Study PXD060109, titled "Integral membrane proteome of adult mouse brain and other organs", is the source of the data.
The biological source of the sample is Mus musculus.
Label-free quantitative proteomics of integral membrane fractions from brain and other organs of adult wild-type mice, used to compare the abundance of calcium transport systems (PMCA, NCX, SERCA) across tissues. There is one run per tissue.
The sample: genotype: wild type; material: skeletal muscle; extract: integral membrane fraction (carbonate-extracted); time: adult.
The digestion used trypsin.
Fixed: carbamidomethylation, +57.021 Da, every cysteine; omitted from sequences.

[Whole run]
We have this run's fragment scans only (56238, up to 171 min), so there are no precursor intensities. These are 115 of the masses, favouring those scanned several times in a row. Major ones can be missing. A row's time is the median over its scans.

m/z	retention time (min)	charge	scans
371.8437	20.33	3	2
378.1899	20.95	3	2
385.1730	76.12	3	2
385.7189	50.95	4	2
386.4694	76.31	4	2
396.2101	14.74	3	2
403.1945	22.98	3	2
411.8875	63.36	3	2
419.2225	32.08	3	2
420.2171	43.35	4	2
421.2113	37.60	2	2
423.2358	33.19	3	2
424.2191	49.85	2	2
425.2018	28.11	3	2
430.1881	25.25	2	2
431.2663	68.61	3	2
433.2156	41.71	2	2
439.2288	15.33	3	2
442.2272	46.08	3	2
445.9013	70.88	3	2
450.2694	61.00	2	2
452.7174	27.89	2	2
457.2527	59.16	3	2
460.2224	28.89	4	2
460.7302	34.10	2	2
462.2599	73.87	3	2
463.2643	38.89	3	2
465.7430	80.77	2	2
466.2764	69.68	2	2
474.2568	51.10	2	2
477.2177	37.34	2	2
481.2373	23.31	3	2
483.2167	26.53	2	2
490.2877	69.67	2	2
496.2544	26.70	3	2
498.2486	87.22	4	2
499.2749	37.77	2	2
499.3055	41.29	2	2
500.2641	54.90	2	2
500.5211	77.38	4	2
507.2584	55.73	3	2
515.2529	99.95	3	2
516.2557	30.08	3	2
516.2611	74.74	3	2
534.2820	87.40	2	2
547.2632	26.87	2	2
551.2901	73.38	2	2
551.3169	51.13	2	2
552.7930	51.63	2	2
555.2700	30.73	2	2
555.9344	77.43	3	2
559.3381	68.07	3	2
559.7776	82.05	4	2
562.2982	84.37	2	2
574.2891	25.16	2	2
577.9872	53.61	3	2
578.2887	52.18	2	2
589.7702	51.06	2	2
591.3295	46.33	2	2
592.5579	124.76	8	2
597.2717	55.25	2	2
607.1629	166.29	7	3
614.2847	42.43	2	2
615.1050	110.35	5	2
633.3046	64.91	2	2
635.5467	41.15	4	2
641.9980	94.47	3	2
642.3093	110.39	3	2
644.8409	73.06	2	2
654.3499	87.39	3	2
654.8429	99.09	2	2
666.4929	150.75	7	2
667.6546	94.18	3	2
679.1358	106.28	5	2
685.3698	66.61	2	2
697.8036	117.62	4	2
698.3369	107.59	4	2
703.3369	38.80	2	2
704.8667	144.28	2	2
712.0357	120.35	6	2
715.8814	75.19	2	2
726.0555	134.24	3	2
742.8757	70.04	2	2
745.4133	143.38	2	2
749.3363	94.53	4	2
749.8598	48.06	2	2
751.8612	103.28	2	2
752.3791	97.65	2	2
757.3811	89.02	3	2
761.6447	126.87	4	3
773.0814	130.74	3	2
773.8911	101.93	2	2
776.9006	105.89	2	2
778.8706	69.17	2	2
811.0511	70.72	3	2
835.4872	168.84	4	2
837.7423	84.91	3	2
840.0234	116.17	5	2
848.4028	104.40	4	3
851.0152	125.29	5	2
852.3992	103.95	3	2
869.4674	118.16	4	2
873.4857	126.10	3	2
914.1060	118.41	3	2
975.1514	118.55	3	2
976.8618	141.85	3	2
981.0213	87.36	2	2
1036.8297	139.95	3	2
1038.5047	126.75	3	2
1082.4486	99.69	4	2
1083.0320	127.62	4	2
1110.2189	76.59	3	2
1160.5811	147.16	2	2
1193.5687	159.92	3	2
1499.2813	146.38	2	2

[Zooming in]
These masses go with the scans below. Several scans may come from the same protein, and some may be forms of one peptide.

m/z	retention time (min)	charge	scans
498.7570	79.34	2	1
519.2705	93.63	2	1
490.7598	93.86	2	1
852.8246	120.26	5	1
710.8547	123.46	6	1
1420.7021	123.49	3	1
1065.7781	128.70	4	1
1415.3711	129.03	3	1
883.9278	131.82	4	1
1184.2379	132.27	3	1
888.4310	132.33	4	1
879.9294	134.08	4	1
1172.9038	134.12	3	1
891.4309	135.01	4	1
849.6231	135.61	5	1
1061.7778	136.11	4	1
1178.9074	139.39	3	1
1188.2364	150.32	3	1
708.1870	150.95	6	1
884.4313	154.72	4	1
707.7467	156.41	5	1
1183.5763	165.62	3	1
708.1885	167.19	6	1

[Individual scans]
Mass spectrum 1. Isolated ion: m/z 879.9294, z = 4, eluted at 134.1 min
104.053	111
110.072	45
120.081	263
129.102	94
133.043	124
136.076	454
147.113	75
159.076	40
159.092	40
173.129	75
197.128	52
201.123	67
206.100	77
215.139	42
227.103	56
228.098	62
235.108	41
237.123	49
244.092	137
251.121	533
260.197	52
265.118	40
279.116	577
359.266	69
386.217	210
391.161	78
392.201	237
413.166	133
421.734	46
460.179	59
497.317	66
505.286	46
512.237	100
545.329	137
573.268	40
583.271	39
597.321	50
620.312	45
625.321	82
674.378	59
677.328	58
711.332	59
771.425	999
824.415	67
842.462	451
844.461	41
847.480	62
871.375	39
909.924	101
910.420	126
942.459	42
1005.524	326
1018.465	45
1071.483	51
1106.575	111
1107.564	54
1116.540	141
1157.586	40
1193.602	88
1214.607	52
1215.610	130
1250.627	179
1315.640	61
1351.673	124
Leading candidate: MFIIDKVD[Dehydrated]GDVCSLNEFSITGSTYAPEGEVLK, probability 45% / MFIIDKVDGD[Dehydrated]VCSLNEFSITGSTYAPEGEVLK, probability 45% / anything else, probability 10%
These differ only in where the modification sits.
Ion assignments under the best match:
m/z 104.053: imm. M
m/z 120.081: imm. F
m/z 129.102: y1-H2O
m/z 133.043: imm. C(cam)
m/z 136.076: imm. Y
m/z 147.113: y1
m/z 159.076: int TG
m/z 173.129: int SL-CO
m/z 197.128: int IT-H2O
m/z 201.123: int SL
m/z 215.139: int IT
m/z 227.103: int PE
m/z 235.108: int FS
m/z 237.123: int TY-CO
m/z 244.092: int NE
m/z 251.121: a2
m/z 260.197: y2
m/z 265.118: int TY
m/z 279.116: b2
m/z 359.266: y3
m/z 386.217: y7++
m/z 391.161: int NEF
m/z 392.201: b3
m/z 413.166: int PEGE
m/z 421.734: y8++
m/z 505.286: b4
m/z 512.237: int PEGEV
m/z 545.329: y5
m/z 620.312: b5
m/z 625.321: int PEGEVL
m/z 674.378: y6
m/z 771.425: y7
m/z 842.462: y8
m/z 847.480: b7
m/z 909.924: b16++
m/z 910.420: b16++ iso1
m/z 1005.524: y9
m/z 1018.465: b18-NH3++
m/z 1106.575: y10
m/z 1116.540: b10
m/z 1193.602: y11
m/z 1215.610: b11
m/z 1250.627: y12
m/z 1351.673: y13

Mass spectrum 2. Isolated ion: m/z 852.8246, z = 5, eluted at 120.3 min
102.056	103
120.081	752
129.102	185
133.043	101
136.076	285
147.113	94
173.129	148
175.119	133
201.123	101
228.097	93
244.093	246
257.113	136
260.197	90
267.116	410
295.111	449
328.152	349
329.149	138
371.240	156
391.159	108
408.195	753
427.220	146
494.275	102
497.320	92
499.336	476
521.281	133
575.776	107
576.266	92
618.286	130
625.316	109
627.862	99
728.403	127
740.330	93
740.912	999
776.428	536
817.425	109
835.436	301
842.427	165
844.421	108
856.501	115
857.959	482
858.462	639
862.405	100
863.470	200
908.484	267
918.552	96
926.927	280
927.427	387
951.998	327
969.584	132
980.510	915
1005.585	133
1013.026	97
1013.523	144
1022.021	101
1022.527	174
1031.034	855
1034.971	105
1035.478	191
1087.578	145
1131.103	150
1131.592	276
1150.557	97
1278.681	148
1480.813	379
Leading candidate: M[Oxidation]FIIDKVDGDVCSLNEFSITGSTYAPEGEVLKNDKPVR, probability 99%
Ion assignments:
m/z 102.056: imm. E
m/z 120.081: imm. F
m/z 133.043: imm. C(cam)
m/z 136.076: imm. Y
m/z 173.129: int SL-CO
m/z 175.119: y1
m/z 201.123: int SL
m/z 244.093: int NE
m/z 267.116: a2
m/z 295.111: b2
m/z 371.240: y3
m/z 391.159: int NEF
m/z 408.195: b3
m/z 494.275: y13+++
m/z 499.336: y4
m/z 521.281: b4
m/z 575.776: b10++
m/z 625.316: b11++
m/z 627.862: y11++
m/z 728.403: y6
m/z 740.330: b13-NH3++
m/z 740.912: y13++
m/z 776.428: y14++
m/z 856.501: y7
m/z 857.959: y15++
m/z 858.462: y15++ iso1
m/z 862.405: b15++
m/z 863.470: b7
m/z 908.484: y16++
m/z 926.927: b16++
m/z 927.427: b16++ iso1
m/z 951.998: y17++
m/z 969.584: y8
m/z 980.510: y18++
m/z 1022.021: y19-H2O++
m/z 1022.527: y19-NH3++
m/z 1031.034: y19++
m/z 1034.971: b18-H2O++
m/z 1035.478: b18-H2O++ iso1
m/z 1087.578: y20++
m/z 1131.103: y21++
m/z 1480.813: y13

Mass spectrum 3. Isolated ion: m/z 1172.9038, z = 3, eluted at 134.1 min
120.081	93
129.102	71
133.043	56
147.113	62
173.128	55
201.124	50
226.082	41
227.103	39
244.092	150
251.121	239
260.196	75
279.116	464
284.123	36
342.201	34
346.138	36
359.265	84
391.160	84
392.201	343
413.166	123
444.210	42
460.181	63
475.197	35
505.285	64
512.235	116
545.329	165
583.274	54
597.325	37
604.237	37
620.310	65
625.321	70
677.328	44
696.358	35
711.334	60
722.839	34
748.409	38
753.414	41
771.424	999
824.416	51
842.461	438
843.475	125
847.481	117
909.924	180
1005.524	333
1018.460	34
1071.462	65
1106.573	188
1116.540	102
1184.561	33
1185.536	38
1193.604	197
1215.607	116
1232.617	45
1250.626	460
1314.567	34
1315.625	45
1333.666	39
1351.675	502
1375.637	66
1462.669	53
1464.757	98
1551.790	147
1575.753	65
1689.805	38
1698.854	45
Leading candidate: MFIIDKVD[Dehydrated]GDVCSLNEFSITGSTYAPEGEVLK, probability 45% / MFIIDKVDGD[Dehydrated]VCSLNEFSITGSTYAPEGEVLK, probability 45%
These differ only in where the modification sits.
Ion assignments under the best match:
m/z 120.081: imm. F
m/z 129.102: y1-H2O
m/z 133.043: imm. C(cam)
m/z 147.113: y1
m/z 173.128: int SL-CO
m/z 201.124: int SL
m/z 226.082: int NE-H2O
m/z 227.103: int PE
m/z 244.092: int NE
m/z 251.121: a2
m/z 260.196: y2
m/z 279.116: b2
m/z 284.123: int PEG
m/z 342.201: int IID
m/z 359.265: y3
m/z 391.160: int NEF
m/z 392.201: b3
m/z 413.166: int PEGE
m/z 444.210: int SLNE
m/z 475.197: int CSLN
m/z 505.285: b4
m/z 512.235: int PEGEV
m/z 545.329: y5
m/z 620.310: b5
m/z 625.321: int PEGEVL
m/z 722.839: b13-H2O++
m/z 748.409: b6
m/z 753.414: y7-H2O
m/z 771.424: y7
m/z 842.461: y8
m/z 847.481: b7
m/z 909.924: b16++
m/z 1005.524: y9
m/z 1018.460: b18-NH3++
m/z 1106.573: y10
m/z 1116.540: b10
m/z 1193.604: y11
m/z 1215.607: b11
m/z 1232.617: y12-H2O
m/z 1250.626: y12
m/z 1333.666: y13-H2O
m/z 1351.675: y13
m/z 1375.637: b12
m/z 1462.669: b13
m/z 1464.757: y14
m/z 1551.790: y15
m/z 1575.753: b14
m/z 1689.805: b15
m/z 1698.854: y16

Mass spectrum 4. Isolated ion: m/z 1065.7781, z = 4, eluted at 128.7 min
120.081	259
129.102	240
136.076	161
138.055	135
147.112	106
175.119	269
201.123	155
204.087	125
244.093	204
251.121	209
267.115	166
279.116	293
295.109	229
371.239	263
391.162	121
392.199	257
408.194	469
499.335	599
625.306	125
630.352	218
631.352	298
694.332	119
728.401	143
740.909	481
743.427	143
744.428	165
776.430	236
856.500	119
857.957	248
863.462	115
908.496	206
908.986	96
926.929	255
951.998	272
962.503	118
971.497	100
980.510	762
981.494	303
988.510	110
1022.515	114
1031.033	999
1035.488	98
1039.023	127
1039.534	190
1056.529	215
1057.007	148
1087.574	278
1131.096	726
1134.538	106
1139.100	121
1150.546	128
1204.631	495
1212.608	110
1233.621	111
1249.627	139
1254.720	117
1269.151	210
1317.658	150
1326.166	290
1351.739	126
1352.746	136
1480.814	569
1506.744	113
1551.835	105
The same neutral mass as scan 2, at another charge, but 8 min later. The peaks in common include that scan's y14++, y15++, y16++, y17++, y18++, y19++, y20++ and y21++.
Leading candidate: M[Oxidation]FIIDKVDGDVCSLNEFSITGSTYAPEGEVLKNDKPVR, probability 99%
Ion assignments:
m/z 120.081: imm. F
m/z 136.076: imm. Y
m/z 175.119: y1
m/z 201.123: int SL
m/z 244.093: int NE
m/z 267.115: a2
m/z 295.109: b2
m/z 371.239: y3
m/z 391.162: int NEF
m/z 408.194: b3
m/z 499.335: y4
m/z 625.306: b11++
m/z 728.401: y6
m/z 740.909: y13++
m/z 776.430: y14++
m/z 856.500: y7
m/z 857.957: y15++
m/z 863.462: b7
m/z 908.496: y16++
m/z 926.929: b16++
m/z 951.998: y17++
m/z 971.497: y18-H2O++
m/z 980.510: y18++
m/z 1022.515: y19-NH3++
m/z 1031.033: y19++
m/z 1087.574: y20++
m/z 1131.096: y21++
m/z 1150.546: b10
m/z 1204.631: y22++
m/z 1249.627: b11
m/z 1254.720: y11
m/z 1269.151: y23++
m/z 1317.658: y24-NH3++
m/z 1326.166: y24++
m/z 1480.814: y13
m/z 1551.835: y14

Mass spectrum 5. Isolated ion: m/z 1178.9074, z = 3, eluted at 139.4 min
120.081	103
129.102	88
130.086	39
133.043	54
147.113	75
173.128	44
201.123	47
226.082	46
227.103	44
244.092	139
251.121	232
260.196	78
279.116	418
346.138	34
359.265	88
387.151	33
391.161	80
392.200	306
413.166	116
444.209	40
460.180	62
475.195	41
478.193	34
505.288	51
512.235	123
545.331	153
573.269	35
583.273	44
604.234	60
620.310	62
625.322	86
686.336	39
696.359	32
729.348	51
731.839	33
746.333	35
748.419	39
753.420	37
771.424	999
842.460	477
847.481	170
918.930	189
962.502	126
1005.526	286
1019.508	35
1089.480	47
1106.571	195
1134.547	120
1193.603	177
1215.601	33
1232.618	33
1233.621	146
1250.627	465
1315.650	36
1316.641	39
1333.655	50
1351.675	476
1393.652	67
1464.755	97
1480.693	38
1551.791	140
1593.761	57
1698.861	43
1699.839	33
Leading candidate: MFIIDKVDGDVCSLNEFSITGSTYAPEGEVLK, probability 99%
Ion assignments:
m/z 120.081: imm. F
m/z 129.102: y1-H2O
m/z 130.086: y1-NH3
m/z 133.043: imm. C(cam)
m/z 147.113: y1
m/z 173.128: int SL-CO
m/z 201.123: int SL
m/z 226.082: int NE-H2O
m/z 227.103: int PE
m/z 244.092: int NE
m/z 251.121: a2
m/z 260.196: y2
m/z 279.116: b2
m/z 359.265: y3
m/z 387.151: int VDGD
m/z 391.161: int NEF
m/z 392.200: b3
m/z 413.166: int PEGE
m/z 444.209: int SLNE
m/z 475.195: int CSLN
m/z 478.193: int NEFS
m/z 505.288: b4
m/z 512.235: int PEGEV
m/z 545.331: y5
m/z 620.310: b5
m/z 625.322: int PEGEVL
m/z 731.839: b13-H2O++
m/z 753.420: y7-H2O
m/z 771.424: y7
m/z 842.460: y8
m/z 847.481: b7
m/z 918.930: b16++
m/z 962.502: b8
m/z 1005.526: y9
m/z 1106.571: y10
m/z 1134.547: b10
m/z 1193.603: y11
m/z 1215.601: b11-H2O
m/z 1232.618: y12-H2O
m/z 1233.621: b11
m/z 1250.627: y12
m/z 1333.655: y13-H2O
m/z 1351.675: y13
m/z 1393.652: b12
m/z 1464.755: y14
m/z 1480.693: b13
m/z 1551.791: y15
m/z 1593.761: b14
m/z 1698.861: y16

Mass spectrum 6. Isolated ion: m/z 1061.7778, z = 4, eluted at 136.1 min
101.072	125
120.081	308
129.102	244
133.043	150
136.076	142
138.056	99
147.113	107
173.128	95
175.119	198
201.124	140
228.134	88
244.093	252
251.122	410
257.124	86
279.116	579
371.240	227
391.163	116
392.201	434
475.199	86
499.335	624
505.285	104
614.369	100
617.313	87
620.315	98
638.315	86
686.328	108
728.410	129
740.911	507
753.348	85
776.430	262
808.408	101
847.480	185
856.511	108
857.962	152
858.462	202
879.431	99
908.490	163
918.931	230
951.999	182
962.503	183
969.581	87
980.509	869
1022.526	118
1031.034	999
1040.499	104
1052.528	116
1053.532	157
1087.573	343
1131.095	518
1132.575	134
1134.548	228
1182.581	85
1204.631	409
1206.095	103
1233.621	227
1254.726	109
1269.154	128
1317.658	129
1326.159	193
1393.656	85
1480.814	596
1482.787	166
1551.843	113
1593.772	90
Compared with scan 4, the neutral mass is about 16.00 Da lighter. Shared peaks include scan 4's y17++, y18++, y19++, y20++, y21++, y22++, y23++ and y24++. Moved by the same mass: that scan's b2 to 279.116, b3 to 392.201, b7 to 847.480, b10 to 1134.548, b11 to 1233.621.
Leading candidate: MFIIDKVDGDVCSLNEFSITGSTYAPEGEVLKNDKPVR, probability 99%
Ion assignments:
m/z 120.081: imm. F
m/z 133.043: imm. C(cam)
m/z 136.076: imm. Y
m/z 173.128: int SL-CO
m/z 175.119: y1
m/z 201.124: int SL
m/z 228.134: int LN
m/z 244.093: int NE
m/z 251.122: a2
m/z 279.116: b2
m/z 371.240: y3
m/z 391.163: int NEF
m/z 392.201: b3
m/z 475.199: int CSLN
m/z 499.335: y4
m/z 505.285: b4
m/z 614.369: y5
m/z 617.313: b11++
m/z 620.315: b5
m/z 728.410: y6
m/z 740.911: y13++
m/z 776.430: y14++
m/z 847.480: b7
m/z 856.511: y7
m/z 857.962: y15++
m/z 858.462: y15++ iso1
m/z 908.490: y16++
m/z 918.931: b16++
m/z 951.999: y17++
m/z 962.503: b8
m/z 969.581: y8
m/z 980.509: y18++
m/z 1022.526: y19-NH3++
m/z 1031.034: y19++
m/z 1087.573: y20++
m/z 1131.095: y21++
m/z 1134.548: b10
m/z 1204.631: y22++
m/z 1233.621: b11
m/z 1254.726: y11
m/z 1269.154: y23++
m/z 1317.658: y24-NH3++
m/z 1326.159: y24++
m/z 1393.656: b12
m/z 1480.814: y13
m/z 1551.843: y14
m/z 1593.772: b14

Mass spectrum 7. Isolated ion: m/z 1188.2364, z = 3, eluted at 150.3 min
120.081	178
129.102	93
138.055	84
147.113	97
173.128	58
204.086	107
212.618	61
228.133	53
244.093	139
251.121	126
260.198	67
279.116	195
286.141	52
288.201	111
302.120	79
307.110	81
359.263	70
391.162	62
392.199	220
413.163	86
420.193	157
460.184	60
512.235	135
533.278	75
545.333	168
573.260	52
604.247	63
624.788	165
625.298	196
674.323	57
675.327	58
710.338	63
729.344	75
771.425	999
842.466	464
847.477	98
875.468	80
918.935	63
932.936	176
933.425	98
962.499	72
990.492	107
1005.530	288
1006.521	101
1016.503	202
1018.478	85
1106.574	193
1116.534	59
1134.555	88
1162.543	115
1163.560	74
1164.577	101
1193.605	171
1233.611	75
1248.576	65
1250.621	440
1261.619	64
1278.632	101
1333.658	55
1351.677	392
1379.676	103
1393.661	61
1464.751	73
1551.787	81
Leading candidate: not identified

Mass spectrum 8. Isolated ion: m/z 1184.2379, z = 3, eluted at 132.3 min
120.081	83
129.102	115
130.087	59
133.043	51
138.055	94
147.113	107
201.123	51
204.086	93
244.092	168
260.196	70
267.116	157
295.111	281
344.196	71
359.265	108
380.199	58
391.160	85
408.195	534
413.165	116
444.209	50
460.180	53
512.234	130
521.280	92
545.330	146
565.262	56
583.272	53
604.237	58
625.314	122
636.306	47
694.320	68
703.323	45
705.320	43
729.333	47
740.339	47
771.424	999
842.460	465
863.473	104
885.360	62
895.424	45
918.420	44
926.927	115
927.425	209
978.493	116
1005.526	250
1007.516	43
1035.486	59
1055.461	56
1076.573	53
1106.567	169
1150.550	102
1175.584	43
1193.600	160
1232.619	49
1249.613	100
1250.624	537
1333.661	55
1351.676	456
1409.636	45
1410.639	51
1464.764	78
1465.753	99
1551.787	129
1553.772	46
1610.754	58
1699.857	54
Relative to scan 5, the neutral mass is about 15.99 Da heavier. The peaks in common include that scan's y8, y9, y10, y11, y12, y13, y14 and y15. Moved by the same mass: that scan's b2 to 295.111, b3 to 408.195, b4 to 521.280, b5 to 636.306, b7 to 863.473.
Leading candidate: M[Oxidation]FIIDKVDGDVCSLNEFSITGSTYAPEGEVLK, probability 99%
Ion assignments:
m/z 120.081: imm. F
m/z 129.102: y1-H2O
m/z 130.087: y1-NH3
m/z 133.043: imm. C(cam)
m/z 147.113: y1
m/z 201.123: int SL
m/z 244.092: int NE
m/z 260.196: y2
m/z 267.116: a2
m/z 295.111: b2
m/z 344.196: b3-CH4SO
m/z 359.265: y3
m/z 380.199: a3
m/z 391.160: int NEF
m/z 408.195: b3
m/z 413.165: int PEGE
m/z 444.209: int SLNE
m/z 512.234: int PEGEV
m/z 521.280: b4
m/z 545.330: y5
m/z 625.314: b11++
m/z 636.306: b5
m/z 705.320: b12++
m/z 771.424: y7
m/z 842.460: y8
m/z 863.473: b7
m/z 918.420: b16-NH3++
m/z 926.927: b16++
m/z 927.425: b16++ iso1
m/z 978.493: b8
m/z 1005.526: y9
m/z 1106.567: y10
m/z 1150.550: b10
m/z 1175.584: y11-H2O
m/z 1193.600: y11
m/z 1232.619: y12-H2O
m/z 1249.613: b11
m/z 1250.624: y12
m/z 1333.661: y13-H2O
m/z 1351.676: y13
m/z 1409.636: b12
m/z 1410.639: b12 iso1
m/z 1464.764: y14
m/z 1551.787: y15

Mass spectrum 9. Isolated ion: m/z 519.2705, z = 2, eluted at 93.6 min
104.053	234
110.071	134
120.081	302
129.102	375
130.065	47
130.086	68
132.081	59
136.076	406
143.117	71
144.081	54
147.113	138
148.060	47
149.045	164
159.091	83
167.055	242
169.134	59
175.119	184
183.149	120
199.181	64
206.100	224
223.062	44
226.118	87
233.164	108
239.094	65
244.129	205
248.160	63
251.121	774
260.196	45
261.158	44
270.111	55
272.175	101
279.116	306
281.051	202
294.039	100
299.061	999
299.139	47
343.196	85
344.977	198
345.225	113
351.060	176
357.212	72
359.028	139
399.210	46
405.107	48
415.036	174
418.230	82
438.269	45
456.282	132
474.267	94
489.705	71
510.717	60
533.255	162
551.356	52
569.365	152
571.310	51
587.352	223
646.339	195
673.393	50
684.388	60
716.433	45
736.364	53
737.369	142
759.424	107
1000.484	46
Leading candidate: MFIIDKVDG, probability 80% / anything else, probability 20%
Ion assignments:
m/z 104.053: imm. M
m/z 120.081: imm. F
m/z 251.121: a2
m/z 279.116: b2
m/z 343.196: int DKV
m/z 357.212: int IDK
m/z 418.230: y4
m/z 456.282: int IDKV
m/z 533.255: y5
m/z 646.339: y6
m/z 759.424: y7

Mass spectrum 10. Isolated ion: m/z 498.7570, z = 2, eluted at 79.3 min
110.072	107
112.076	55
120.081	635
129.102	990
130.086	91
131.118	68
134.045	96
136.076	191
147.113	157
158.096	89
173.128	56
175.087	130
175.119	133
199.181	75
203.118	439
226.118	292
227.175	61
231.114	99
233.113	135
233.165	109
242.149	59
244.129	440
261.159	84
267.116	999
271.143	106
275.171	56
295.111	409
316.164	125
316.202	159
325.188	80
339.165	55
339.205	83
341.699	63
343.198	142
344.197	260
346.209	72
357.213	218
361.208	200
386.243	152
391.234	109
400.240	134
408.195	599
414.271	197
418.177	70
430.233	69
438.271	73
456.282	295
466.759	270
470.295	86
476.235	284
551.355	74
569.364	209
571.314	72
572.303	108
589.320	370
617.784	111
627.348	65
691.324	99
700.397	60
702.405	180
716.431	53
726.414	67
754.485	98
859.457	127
Leading candidate: M[Oxidation]FIIDKVD, probability 99%
Ion assignments:
m/z 120.081: imm. F
m/z 134.045: y1
m/z 231.114: b2-CH4SO
m/z 233.113: y2
m/z 267.116: a2
m/z 295.111: b2
m/z 343.198: y3-H2O
m/z 344.197: b3-CH4SO
m/z 357.213: int IDK
m/z 361.208: y3
m/z 408.195: b3
m/z 456.282: int IDKV
m/z 466.759: precursor-CH4SO++
m/z 470.295: int IIDK
m/z 476.235: y4
m/z 571.314: y5-H2O
m/z 589.320: y5
m/z 702.405: y6

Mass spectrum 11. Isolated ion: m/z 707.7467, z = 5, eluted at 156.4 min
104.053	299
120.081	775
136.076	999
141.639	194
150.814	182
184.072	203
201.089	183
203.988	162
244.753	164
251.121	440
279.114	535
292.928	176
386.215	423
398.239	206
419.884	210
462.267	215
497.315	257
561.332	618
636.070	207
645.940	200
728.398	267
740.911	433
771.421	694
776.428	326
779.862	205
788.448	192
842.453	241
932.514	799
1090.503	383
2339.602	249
The same neutral mass as scan 5, in a different charge state, but 17 min later. Recurring here: that scan's b2, y7 and y8.
Leading candidate: MFIIDKVDGDVCSLNEFSITGSTYAPEGEVLK, probability 60% / anything else, probability 40%
Ion assignments:
m/z 104.053: imm. M
m/z 120.081: imm. F
m/z 136.076: imm. Y
m/z 251.121: a2
m/z 279.114: b2
m/z 386.215: y7++
m/z 771.421: y7
m/z 842.453: y8

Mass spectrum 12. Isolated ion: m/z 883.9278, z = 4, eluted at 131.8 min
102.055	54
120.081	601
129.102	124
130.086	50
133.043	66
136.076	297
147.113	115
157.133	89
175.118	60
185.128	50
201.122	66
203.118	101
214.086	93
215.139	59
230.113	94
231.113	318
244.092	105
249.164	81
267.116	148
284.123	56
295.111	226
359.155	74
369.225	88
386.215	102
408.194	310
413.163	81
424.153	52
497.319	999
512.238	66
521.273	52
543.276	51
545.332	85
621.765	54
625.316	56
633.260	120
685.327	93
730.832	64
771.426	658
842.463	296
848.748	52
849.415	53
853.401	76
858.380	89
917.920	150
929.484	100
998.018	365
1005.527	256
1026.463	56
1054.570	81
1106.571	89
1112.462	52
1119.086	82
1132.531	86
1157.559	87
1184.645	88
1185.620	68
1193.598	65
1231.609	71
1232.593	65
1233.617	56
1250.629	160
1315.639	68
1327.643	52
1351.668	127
Leading candidate: M[Oxidation]FIID[Dehydrated]KVDGDVCSLNEFSITGSTYAPEGEVLK, probability 30% / M[Oxidation]FIIDKVD[Dehydrated]GDVCSLNEFSITGSTYAPEGEVLK, probability 30% / M[Oxidation]FIIDKVDGD[Dehydrated]VCSLNEFSITGSTYAPEGEVLK, probability 30% / anything else, probability 10%
These differ only in where the modification sits.
Ion assignments under the best match:
m/z 102.055: imm. E
m/z 120.081: imm. F
m/z 129.102: y1-H2O
m/z 130.086: y1-NH3
m/z 133.043: imm. C(cam)
m/z 136.076: imm. Y
m/z 147.113: y1
m/z 201.122: int SL
m/z 215.139: int IT
m/z 231.113: b2-CH4SO
m/z 244.092: int NE
m/z 267.116: a2
m/z 284.123: int PEG
m/z 295.111: b2
m/z 386.215: y7++
m/z 408.194: b3
m/z 512.238: int PEGEV
m/z 521.273: b4
m/z 545.332: y5
m/z 625.316: int PEGEVL
m/z 730.832: b13-H2O++
m/z 771.426: y7
m/z 842.463: y8
m/z 853.401: b15++
m/z 917.920: b16++
m/z 1005.527: y9
m/z 1026.463: b18-NH3++
m/z 1106.571: y10
m/z 1132.531: b10
m/z 1193.598: y11
m/z 1231.609: b11
m/z 1233.617: y12-NH3
m/z 1250.629: y12
m/z 1327.643: b12-CH4SO
m/z 1351.668: y13

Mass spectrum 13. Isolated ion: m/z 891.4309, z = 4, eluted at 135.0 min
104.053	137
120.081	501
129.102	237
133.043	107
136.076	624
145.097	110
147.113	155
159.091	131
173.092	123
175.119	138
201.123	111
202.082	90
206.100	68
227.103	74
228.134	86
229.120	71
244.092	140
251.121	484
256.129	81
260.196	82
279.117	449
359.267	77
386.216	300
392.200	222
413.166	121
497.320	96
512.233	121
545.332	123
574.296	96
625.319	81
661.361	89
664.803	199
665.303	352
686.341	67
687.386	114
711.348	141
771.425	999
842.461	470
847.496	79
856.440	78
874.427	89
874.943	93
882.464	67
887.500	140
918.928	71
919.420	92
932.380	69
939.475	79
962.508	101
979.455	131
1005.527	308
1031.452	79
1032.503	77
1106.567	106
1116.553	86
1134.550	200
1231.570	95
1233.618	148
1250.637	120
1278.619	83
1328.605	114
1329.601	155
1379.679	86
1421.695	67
Leading candidate: MFIIDKVDGDVCSLNEFSITGS[Formyl]TYAPEGEVLK, probability 30% / MFIIDKVDGDVCSLNEFSIT[Formyl]GSTYAPEGEVLK, probability 5% / anything else, probability 65%
These differ only in where the modification sits.
Ion assignments under the best match:
m/z 104.053: imm. M
m/z 120.081: imm. F
m/z 129.102: y1-H2O
m/z 133.043: imm. C(cam)
m/z 136.076: imm. Y
m/z 147.113: y1
m/z 201.123: int SL
m/z 227.103: int PE
m/z 228.134: int LN
m/z 229.120: int ID
m/z 244.092: int NE
m/z 251.121: a2
m/z 260.196: y2
m/z 279.117: b2
m/z 359.267: y3
m/z 386.216: y7++
m/z 392.200: b3
m/z 413.166: int PEGE
m/z 512.233: int PEGEV
m/z 545.332: y5
m/z 625.319: int PEGEVL
m/z 771.425: y7
m/z 842.461: y8
m/z 918.928: b16++
m/z 962.508: b8
m/z 1005.527: y9
m/z 1106.567: y10
m/z 1134.550: b10
m/z 1233.618: b11
m/z 1278.619: y12
m/z 1379.679: y13

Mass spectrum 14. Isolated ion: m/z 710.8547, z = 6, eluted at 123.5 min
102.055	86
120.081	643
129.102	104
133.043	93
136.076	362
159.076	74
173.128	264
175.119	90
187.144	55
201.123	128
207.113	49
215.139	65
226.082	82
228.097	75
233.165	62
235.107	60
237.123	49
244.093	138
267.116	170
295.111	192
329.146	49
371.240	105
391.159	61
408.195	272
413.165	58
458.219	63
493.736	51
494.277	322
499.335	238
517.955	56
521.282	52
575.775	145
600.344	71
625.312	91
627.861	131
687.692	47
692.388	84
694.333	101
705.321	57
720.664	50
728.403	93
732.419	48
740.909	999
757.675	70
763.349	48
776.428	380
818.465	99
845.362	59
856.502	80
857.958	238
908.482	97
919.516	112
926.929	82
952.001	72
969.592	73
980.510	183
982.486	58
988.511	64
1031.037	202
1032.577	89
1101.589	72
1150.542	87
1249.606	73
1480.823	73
The same neutral mass as scan 4, in a different charge state, but 5 min earlier. Recurring here: scan 4's y13, y13++, y14++, y15++, y16++, y17++, y18++ and y19++.
Leading candidate: M[Oxidation]FIIDKVDGDVCSLNEFSITGSTYAPEGEVLKNDKPVR, probability 99%
Ion assignments:
m/z 102.055: imm. E
m/z 120.081: imm. F
m/z 133.043: imm. C(cam)
m/z 136.076: imm. Y
m/z 159.076: int TG
m/z 173.128: int SL-CO
m/z 175.119: y1
m/z 187.144: int IT-CO
m/z 201.123: int SL
m/z 207.113: int FS-CO
m/z 215.139: int IT
m/z 226.082: int NE-H2O
m/z 235.107: int FS
m/z 244.093: int NE
m/z 267.116: a2
m/z 295.111: b2
m/z 371.240: y3
m/z 391.159: int NEF
m/z 408.195: b3
m/z 413.165: int PEGE
m/z 494.277: y13+++
m/z 499.335: y4
m/z 517.955: y14+++
m/z 521.282: b4
m/z 575.775: b10++
m/z 625.312: b11++
m/z 627.861: y11++
m/z 687.692: y19+++
m/z 692.388: y12++
m/z 705.321: b12++
m/z 728.403: y6
m/z 740.909: y13++
m/z 776.428: y14++
m/z 856.502: y7
m/z 857.958: y15++
m/z 908.482: y16++
m/z 926.929: b16++
m/z 952.001: y17++
m/z 969.592: y8
m/z 980.510: y18++
m/z 1031.037: y19++
m/z 1150.542: b10
m/z 1249.606: b11
m/z 1480.823: y13
Looks chimeric with: STTLRVDQSILTGESVSVIK, 3+, precursor 711.73. Ions: y8 818.465, y9 919.516, b9 988.511, b10 1101.589

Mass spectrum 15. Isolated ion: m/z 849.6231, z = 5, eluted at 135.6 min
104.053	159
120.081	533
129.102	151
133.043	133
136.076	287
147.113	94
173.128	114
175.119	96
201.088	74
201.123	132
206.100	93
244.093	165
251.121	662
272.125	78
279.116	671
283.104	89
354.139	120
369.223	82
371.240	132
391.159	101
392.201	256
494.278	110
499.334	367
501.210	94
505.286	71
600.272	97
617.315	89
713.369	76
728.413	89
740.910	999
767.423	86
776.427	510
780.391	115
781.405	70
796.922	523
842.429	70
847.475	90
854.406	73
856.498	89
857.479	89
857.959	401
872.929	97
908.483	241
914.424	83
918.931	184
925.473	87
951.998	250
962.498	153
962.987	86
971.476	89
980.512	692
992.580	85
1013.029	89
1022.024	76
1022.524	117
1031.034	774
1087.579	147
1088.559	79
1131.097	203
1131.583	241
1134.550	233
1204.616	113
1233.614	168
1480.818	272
The same neutral mass as scan 6, at another charge. Shared peaks include scan 6's y15++, y16++, y17++, y18++, y19++, y20++, y21++ and y22++.
Leading candidate: MFIIDKVDGDVCSLNEFSITGSTYAPEGEVLKNDKPVR, probability 99%
Ion assignments:
m/z 104.053: imm. M
m/z 120.081: imm. F
m/z 133.043: imm. C(cam)
m/z 136.076: imm. Y
m/z 173.128: int SL-CO
m/z 175.119: y1
m/z 201.123: int SL
m/z 244.093: int NE
m/z 251.121: a2
m/z 272.125: int VDG
m/z 279.116: b2
m/z 371.240: y3
m/z 391.159: int NEF
m/z 392.201: b3
m/z 494.278: y13+++
m/z 499.334: y4
m/z 505.286: b4
m/z 617.315: b11++
m/z 728.413: y6
m/z 740.910: y13++
m/z 767.423: y14-H2O++
m/z 776.427: y14++
m/z 847.475: b7
m/z 854.406: b15++
m/z 856.498: y7
m/z 857.959: y15++
m/z 908.483: y16++
m/z 918.931: b16++
m/z 951.998: y17++
m/z 962.498: b8
m/z 980.512: y18++
m/z 1022.024: y19-H2O++
m/z 1022.524: y19-NH3++
m/z 1031.034: y19++
m/z 1087.579: y20++
m/z 1131.097: y21++
m/z 1134.550: b10
m/z 1204.616: y22++
m/z 1233.614: b11
m/z 1480.818: y13

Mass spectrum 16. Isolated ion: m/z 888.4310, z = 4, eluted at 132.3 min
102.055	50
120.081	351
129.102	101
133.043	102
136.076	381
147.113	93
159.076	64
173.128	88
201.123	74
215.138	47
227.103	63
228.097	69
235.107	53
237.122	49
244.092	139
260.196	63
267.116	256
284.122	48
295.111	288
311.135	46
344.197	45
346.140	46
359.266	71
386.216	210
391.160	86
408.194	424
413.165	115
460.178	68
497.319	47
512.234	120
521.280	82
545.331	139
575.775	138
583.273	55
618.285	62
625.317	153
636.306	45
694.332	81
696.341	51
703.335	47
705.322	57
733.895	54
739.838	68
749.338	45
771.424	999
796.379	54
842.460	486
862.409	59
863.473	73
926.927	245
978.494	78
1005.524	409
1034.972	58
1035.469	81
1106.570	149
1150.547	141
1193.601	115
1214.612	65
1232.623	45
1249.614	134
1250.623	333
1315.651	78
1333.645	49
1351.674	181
The same neutral mass as scan 8, in a different charge state and at about the same time. Recurring here: scan 8's y5, y7, y8, y9, y10, y11, y12 and y13.
Leading candidate: M[Oxidation]FIIDKVDGDVCSLNEFSITGSTYAPEGEVLK, probability 99%
Ion assignments:
m/z 102.055: imm. E
m/z 120.081: imm. F
m/z 129.102: y1-H2O
m/z 133.043: imm. C(cam)
m/z 136.076: imm. Y
m/z 147.113: y1
m/z 159.076: int TG
m/z 173.128: int SL-CO
m/z 201.123: int SL
m/z 215.138: int IT
m/z 227.103: int PE
m/z 235.107: int FS
m/z 244.092: int NE
m/z 260.196: y2
m/z 267.116: a2
m/z 284.122: int PEG
m/z 295.111: b2
m/z 344.197: b3-CH4SO
m/z 359.266: y3
m/z 386.216: y7++
m/z 391.160: int NEF
m/z 408.194: b3
m/z 413.165: int PEGE
m/z 512.234: int PEGEV
m/z 521.280: b4
m/z 545.331: y5
m/z 575.775: b10++
m/z 625.317: b11++
m/z 636.306: b5
m/z 705.322: b12++
m/z 739.838: b13-H2O++
m/z 771.424: y7
m/z 796.379: b14-H2O++
m/z 842.460: y8
m/z 862.409: b15++
m/z 863.473: b7
m/z 926.927: b16++
m/z 978.494: b8
m/z 1005.524: y9
m/z 1034.972: b18-H2O++
m/z 1035.469: b18-NH3++
m/z 1106.570: y10
m/z 1150.547: b10
m/z 1193.601: y11
m/z 1232.623: y12-H2O
m/z 1249.614: b11
m/z 1250.623: y12
m/z 1351.674: y13

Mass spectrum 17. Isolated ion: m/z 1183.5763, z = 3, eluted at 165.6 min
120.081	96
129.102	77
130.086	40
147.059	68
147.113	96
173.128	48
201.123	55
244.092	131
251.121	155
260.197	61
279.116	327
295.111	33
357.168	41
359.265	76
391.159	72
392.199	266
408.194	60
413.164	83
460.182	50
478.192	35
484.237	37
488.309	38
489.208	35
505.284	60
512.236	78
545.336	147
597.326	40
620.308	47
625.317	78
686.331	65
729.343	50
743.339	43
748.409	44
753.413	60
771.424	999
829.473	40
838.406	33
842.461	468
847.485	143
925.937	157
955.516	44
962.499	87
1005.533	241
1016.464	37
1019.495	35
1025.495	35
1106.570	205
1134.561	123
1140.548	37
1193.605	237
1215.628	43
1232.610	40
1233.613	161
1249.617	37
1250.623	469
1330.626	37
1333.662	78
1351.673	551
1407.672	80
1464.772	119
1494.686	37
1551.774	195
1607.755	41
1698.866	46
Leading candidate: no peptide assigned

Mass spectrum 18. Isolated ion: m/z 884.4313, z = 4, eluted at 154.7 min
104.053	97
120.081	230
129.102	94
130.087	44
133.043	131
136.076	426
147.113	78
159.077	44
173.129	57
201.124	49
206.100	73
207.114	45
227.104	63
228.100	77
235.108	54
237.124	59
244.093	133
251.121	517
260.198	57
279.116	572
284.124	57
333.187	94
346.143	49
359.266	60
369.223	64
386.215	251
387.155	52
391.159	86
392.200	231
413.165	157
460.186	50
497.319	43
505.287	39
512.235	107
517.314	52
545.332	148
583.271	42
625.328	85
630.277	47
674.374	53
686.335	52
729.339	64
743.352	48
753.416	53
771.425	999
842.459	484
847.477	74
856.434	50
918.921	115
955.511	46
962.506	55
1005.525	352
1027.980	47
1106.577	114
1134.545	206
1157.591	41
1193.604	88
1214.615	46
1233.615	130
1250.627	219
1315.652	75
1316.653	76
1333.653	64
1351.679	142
The same neutral mass as scan 5, at another charge, but 15 min later. Shared peaks include scan 5's y5, y7, y8, y9, y10, y11, y12 and y13.
Leading candidate: MFIIDKVDGDVCSLNEFSITGSTYAPEGEVLK, probability 99%
Ion assignments:
m/z 104.053: imm. M
m/z 120.081: imm. F
m/z 129.102: y1-H2O
m/z 130.087: y1-NH3
m/z 133.043: imm. C(cam)
m/z 136.076: imm. Y
m/z 147.113: y1
m/z 159.077: int TG
m/z 173.129: int SL-CO
m/z 201.124: int SL
m/z 207.114: int FS-CO
m/z 227.104: int PE
m/z 235.108: int FS
m/z 244.093: int NE
m/z 251.121: a2
m/z 260.198: y2
m/z 279.116: b2
m/z 284.124: int PEG
m/z 359.266: y3
m/z 386.215: y7++
m/z 391.159: int NEF
m/z 392.200: b3
m/z 413.165: int PEGE
m/z 505.287: b4
m/z 512.235: int PEGEV
m/z 545.332: y5
m/z 674.374: y6
m/z 753.416: y7-H2O
m/z 771.425: y7
m/z 842.459: y8
m/z 847.477: b7
m/z 918.921: b16++
m/z 962.506: b8
m/z 1005.525: y9
m/z 1106.577: y10
m/z 1134.545: b10
m/z 1193.604: y11
m/z 1233.615: b11
m/z 1250.627: y12
m/z 1333.653: y13-H2O
m/z 1351.679: y13

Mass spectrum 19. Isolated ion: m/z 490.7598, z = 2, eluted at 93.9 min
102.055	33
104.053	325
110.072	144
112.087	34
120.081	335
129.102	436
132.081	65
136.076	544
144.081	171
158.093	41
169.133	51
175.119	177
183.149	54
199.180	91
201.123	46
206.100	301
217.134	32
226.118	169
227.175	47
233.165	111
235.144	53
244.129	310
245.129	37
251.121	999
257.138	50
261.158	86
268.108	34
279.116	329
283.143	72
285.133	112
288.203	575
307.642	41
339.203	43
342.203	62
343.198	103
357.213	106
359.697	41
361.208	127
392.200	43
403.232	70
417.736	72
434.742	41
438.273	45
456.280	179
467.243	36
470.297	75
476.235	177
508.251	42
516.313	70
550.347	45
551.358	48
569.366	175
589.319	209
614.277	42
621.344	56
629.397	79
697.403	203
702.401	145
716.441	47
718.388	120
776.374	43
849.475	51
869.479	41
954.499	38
Compared with scan 10, this peptide measures about 15.99 Da lighter. Recurring here: scan 10's y3, y4, y5 and y6. Shifted by that mass: scan 10's b2 to 279.116, b3 to 392.200.
Leading candidate: MFIIDKVD, probability 99%
Ion assignments:
m/z 104.053: imm. M
m/z 120.081: imm. F
m/z 251.121: a2
m/z 279.116: b2
m/z 342.203: int IID
m/z 343.198: y3-H2O
m/z 357.213: int IDK
m/z 361.208: y3
m/z 392.200: b3
m/z 456.280: int IDKV
m/z 470.297: int IIDK
m/z 476.235: y4
m/z 589.319: y5
m/z 702.401: y6
m/z 849.475: y7

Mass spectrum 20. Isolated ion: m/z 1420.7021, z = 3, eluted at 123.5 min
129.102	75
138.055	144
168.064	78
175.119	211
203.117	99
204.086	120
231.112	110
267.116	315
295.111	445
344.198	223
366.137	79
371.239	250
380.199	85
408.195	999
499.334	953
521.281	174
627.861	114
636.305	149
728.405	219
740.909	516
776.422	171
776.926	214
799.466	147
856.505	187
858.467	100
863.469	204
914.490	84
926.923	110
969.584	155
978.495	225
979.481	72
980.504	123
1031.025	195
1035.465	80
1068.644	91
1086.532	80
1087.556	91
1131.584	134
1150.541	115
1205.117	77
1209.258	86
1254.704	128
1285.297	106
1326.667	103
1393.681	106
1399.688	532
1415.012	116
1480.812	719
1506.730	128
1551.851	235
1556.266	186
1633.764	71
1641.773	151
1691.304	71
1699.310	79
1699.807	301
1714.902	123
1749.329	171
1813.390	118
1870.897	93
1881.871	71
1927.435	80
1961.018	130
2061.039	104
The same neutral mass as scan 14, in a different charge state and at about the same time. The peaks in common include that scan's y7, y8, y11++, y13, y13++, y14++, y18++ and y19++.
Leading candidate: M[Oxidation]FIIDKVDGDVCSLNEFSITGSTYAPEGEVLKNDKPVR, probability 99%
Ion assignments:
m/z 175.119: y1
m/z 231.112: b2-CH4SO
m/z 267.116: a2
m/z 295.111: b2
m/z 344.198: b3-CH4SO
m/z 371.239: y3
m/z 380.199: a3
m/z 408.195: b3
m/z 499.334: y4
m/z 521.281: b4
m/z 627.861: y11++
m/z 636.305: b5
m/z 728.405: y6
m/z 740.909: y13++
m/z 776.422: y14++
m/z 776.926: y14++ iso1
m/z 799.466: b7-CH4SO
m/z 856.505: y7
m/z 863.469: b7
m/z 926.923: b16++
m/z 969.584: y8
m/z 978.495: b8
m/z 980.504: y18++
m/z 1031.025: y19++
m/z 1035.465: b18-NH3++
m/z 1068.644: y9
m/z 1150.541: b10
m/z 1254.704: y11
m/z 1415.012: precursor-NH3+++
m/z 1480.812: y13
m/z 1551.851: y14
m/z 1699.310: y31++
m/z 1699.807: y31++ iso1
m/z 1714.902: y15
m/z 2061.039: y19

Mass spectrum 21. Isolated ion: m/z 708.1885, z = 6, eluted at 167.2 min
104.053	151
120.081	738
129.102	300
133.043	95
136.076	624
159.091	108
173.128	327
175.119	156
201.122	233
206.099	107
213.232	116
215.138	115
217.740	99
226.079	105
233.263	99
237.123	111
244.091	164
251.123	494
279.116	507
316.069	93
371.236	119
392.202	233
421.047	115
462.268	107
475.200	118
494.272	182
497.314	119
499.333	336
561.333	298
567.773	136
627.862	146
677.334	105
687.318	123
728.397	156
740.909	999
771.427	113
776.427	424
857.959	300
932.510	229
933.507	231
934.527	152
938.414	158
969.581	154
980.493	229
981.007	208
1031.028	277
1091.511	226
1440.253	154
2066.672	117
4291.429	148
Same neutral mass as scan 6, at another charge, but 31 min later. Shared peaks include that scan's y4, y6, y8, y13++, y14++, y15++, y18++ and y19++.
Leading candidate: MFIIDKVDGDVCSLNEFSITGSTYAPEGEVLKNDKPVR, probability 90%
Ion assignments:
m/z 104.053: imm. M
m/z 120.081: imm. F
m/z 133.043: imm. C(cam)
m/z 136.076: imm. Y
m/z 173.128: int SL-CO
m/z 175.119: y1
m/z 201.122: int SL
m/z 215.138: int IT
m/z 226.079: int NE-H2O
m/z 244.091: int NE
m/z 251.123: a2
m/z 279.116: b2
m/z 371.236: y3
m/z 392.202: b3
m/z 494.272: y13+++
m/z 499.333: y4
m/z 567.773: b10++
m/z 627.862: y11++
m/z 728.397: y6
m/z 740.909: y13++
m/z 776.427: y14++
m/z 857.959: y15++
m/z 969.581: y8
m/z 980.493: y18++
m/z 1031.028: y19++

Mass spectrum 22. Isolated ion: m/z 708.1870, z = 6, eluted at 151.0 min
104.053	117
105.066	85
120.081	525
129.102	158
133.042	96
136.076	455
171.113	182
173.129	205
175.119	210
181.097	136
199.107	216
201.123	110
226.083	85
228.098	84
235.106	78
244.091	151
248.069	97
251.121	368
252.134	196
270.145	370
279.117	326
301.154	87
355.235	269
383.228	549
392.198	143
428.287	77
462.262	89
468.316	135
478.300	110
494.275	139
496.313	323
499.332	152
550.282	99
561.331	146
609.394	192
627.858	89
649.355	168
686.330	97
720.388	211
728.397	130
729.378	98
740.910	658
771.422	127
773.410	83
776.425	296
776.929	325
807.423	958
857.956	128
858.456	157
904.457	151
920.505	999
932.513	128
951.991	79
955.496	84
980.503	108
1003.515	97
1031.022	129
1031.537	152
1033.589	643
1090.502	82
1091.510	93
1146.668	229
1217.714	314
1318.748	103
The same neutral mass as scan 15, in a different charge state, but 15 min later. Recurring here: scan 15's y6, y13++, y13+++, y14++, y15++, y17++, y18++ and y19++.
Leading candidate: MFIIDKVDGDVCSLNEFSITGSTYAPEGEVLKNDKPVR, probability 90%
Ion assignments:
m/z 104.053: imm. M
m/z 120.081: imm. F
m/z 133.042: imm. C(cam)
m/z 136.076: imm. Y
m/z 175.119: y1
m/z 251.121: a2
m/z 279.117: b2
m/z 392.198: b3
m/z 494.275: y13+++
m/z 499.332: y4
m/z 627.858: y11++
m/z 728.397: y6
m/z 740.910: y13++
m/z 776.425: y14++
m/z 776.929: y14++ iso1
m/z 857.956: y15++
m/z 858.456: y15++ iso1
m/z 951.991: y17++
m/z 980.503: y18++
m/z 1031.022: y19++

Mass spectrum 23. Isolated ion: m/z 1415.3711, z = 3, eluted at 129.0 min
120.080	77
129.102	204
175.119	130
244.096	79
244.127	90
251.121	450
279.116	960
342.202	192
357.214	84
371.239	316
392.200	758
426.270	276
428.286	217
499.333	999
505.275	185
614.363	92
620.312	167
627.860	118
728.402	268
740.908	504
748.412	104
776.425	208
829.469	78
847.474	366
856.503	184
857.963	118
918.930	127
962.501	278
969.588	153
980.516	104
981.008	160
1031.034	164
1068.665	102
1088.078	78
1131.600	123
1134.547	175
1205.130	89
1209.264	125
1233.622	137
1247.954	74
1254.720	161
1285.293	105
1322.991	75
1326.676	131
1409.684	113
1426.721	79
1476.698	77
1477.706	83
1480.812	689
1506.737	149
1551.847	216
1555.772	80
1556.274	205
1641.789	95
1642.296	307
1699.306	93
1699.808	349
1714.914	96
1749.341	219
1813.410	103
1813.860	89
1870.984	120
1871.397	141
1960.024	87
The same neutral mass as scan 21, in a different charge state, but 38 min earlier. The peaks in common include scan 21's y6, y8, y11++, y13++, y14++, y15++, y18++ and y19++.
Leading candidate: MFIIDKVDGDVCSLNEFSITGSTYAPEGEVLKNDKPVR, probability 99%
Ion assignments:
m/z 120.080: imm. F
m/z 175.119: y1
m/z 244.127: int DK
m/z 251.121: a2
m/z 279.116: b2
m/z 342.202: int IID
m/z 357.214: int IDK
m/z 371.239: y3
m/z 392.200: b3
m/z 499.333: y4
m/z 614.363: y5
m/z 620.312: b5
m/z 627.860: y11++
m/z 728.402: y6
m/z 740.908: y13++
m/z 748.412: b6
m/z 776.425: y14++
m/z 829.469: b7-H2O
m/z 847.474: b7
m/z 856.503: y7
m/z 857.963: y15++
m/z 918.930: b16++
m/z 962.501: b8
m/z 969.588: y8
m/z 980.516: y18++
m/z 1031.034: y19++
m/z 1068.665: y9
m/z 1134.547: b10
m/z 1233.622: b11
m/z 1254.720: y11
m/z 1409.684: precursor-NH3+++
m/z 1480.812: y13
m/z 1551.847: y14
m/z 1555.772: y28++
m/z 1556.274: y28++ iso1
m/z 1641.789: y30++
m/z 1642.296: y30++ iso1
m/z 1699.306: y31++
m/z 1699.808: y31++ iso1
m/z 1714.914: y15
m/z 1960.024: y18

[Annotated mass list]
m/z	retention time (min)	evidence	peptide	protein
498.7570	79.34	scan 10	M[Oxidation]FIIDKVD	Atp2a1
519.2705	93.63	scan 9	MFIIDKVDG (uncertain)	Atp2a1, if the peptide is right
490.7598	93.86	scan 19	MFIIDKVD	Atp2a1
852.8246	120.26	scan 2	M[Oxidation]FIIDKVDGDVCSLNEFSITGSTYAPEGEVLKNDKPVR	Atp2a1
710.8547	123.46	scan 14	M[Oxidation]FIIDKVDGDVCSLNEFSITGSTYAPEGEVLKNDKPVR	Atp2a1
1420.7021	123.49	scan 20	M[Oxidation]FIIDKVDGDVCSLNEFSITGSTYAPEGEVLKNDKPVR	Atp2a1
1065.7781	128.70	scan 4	M[Oxidation]FIIDKVDGDVCSLNEFSITGSTYAPEGEVLKNDKPVR	Atp2a1
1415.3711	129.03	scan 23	MFIIDKVDGDVCSLNEFSITGSTYAPEGEVLKNDKPVR	Atp2a1
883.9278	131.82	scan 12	M[Oxidation]FIID[Dehydrated]KVDGDVCSLNEFSITGSTYAPEGEVLK (site uncertain)	Atp2a1
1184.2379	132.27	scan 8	M[Oxidation]FIIDKVDGDVCSLNEFSITGSTYAPEGEVLK	Atp2a1
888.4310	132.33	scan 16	M[Oxidation]FIIDKVDGDVCSLNEFSITGSTYAPEGEVLK	Atp2a1
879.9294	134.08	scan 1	MFIIDKVD[Dehydrated]GDVCSLNEFSITGSTYAPEGEVLK (site uncertain)	Atp2a1
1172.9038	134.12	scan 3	MFIIDKVD[Dehydrated]GDVCSLNEFSITGSTYAPEGEVLK (site uncertain)	Atp2a1
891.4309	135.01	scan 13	MFIIDKVDGDVCSLNEFSITGS[Formyl]TYAPEGEVLK (only a guess)	Atp2a1, if the peptide is right
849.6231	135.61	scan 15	MFIIDKVDGDVCSLNEFSITGSTYAPEGEVLKNDKPVR	Atp2a1
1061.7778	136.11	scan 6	MFIIDKVDGDVCSLNEFSITGSTYAPEGEVLKNDKPVR	Atp2a1
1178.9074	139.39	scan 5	MFIIDKVDGDVCSLNEFSITGSTYAPEGEVLK	Atp2a1
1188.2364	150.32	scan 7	unknown	-
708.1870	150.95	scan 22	MFIIDKVDGDVCSLNEFSITGSTYAPEGEVLKNDKPVR	Atp2a1
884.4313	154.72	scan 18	MFIIDKVDGDVCSLNEFSITGSTYAPEGEVLK	Atp2a1
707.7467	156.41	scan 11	MFIIDKVDGDVCSLNEFSITGSTYAPEGEVLK (uncertain)	Atp2a1, if the peptide is right
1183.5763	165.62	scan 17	unknown	-
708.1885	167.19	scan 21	MFIIDKVDGDVCSLNEFSITGSTYAPEGEVLKNDKPVR	Atp2a1

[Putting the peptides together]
- Scans 1, 2, 3, 4, 5, 6, 8, 10, 12, 14, 15, 16, 18, 19, 20, 21, 22 and 23: 3 peptides of Sarcoplasmic/endoplasmic reticulum calcium ATPase 1 (Atp2a1, Q8R429). These scans cover residues 366-403 of its 994 residues. Scans 9, 11 and 13 may belong here too.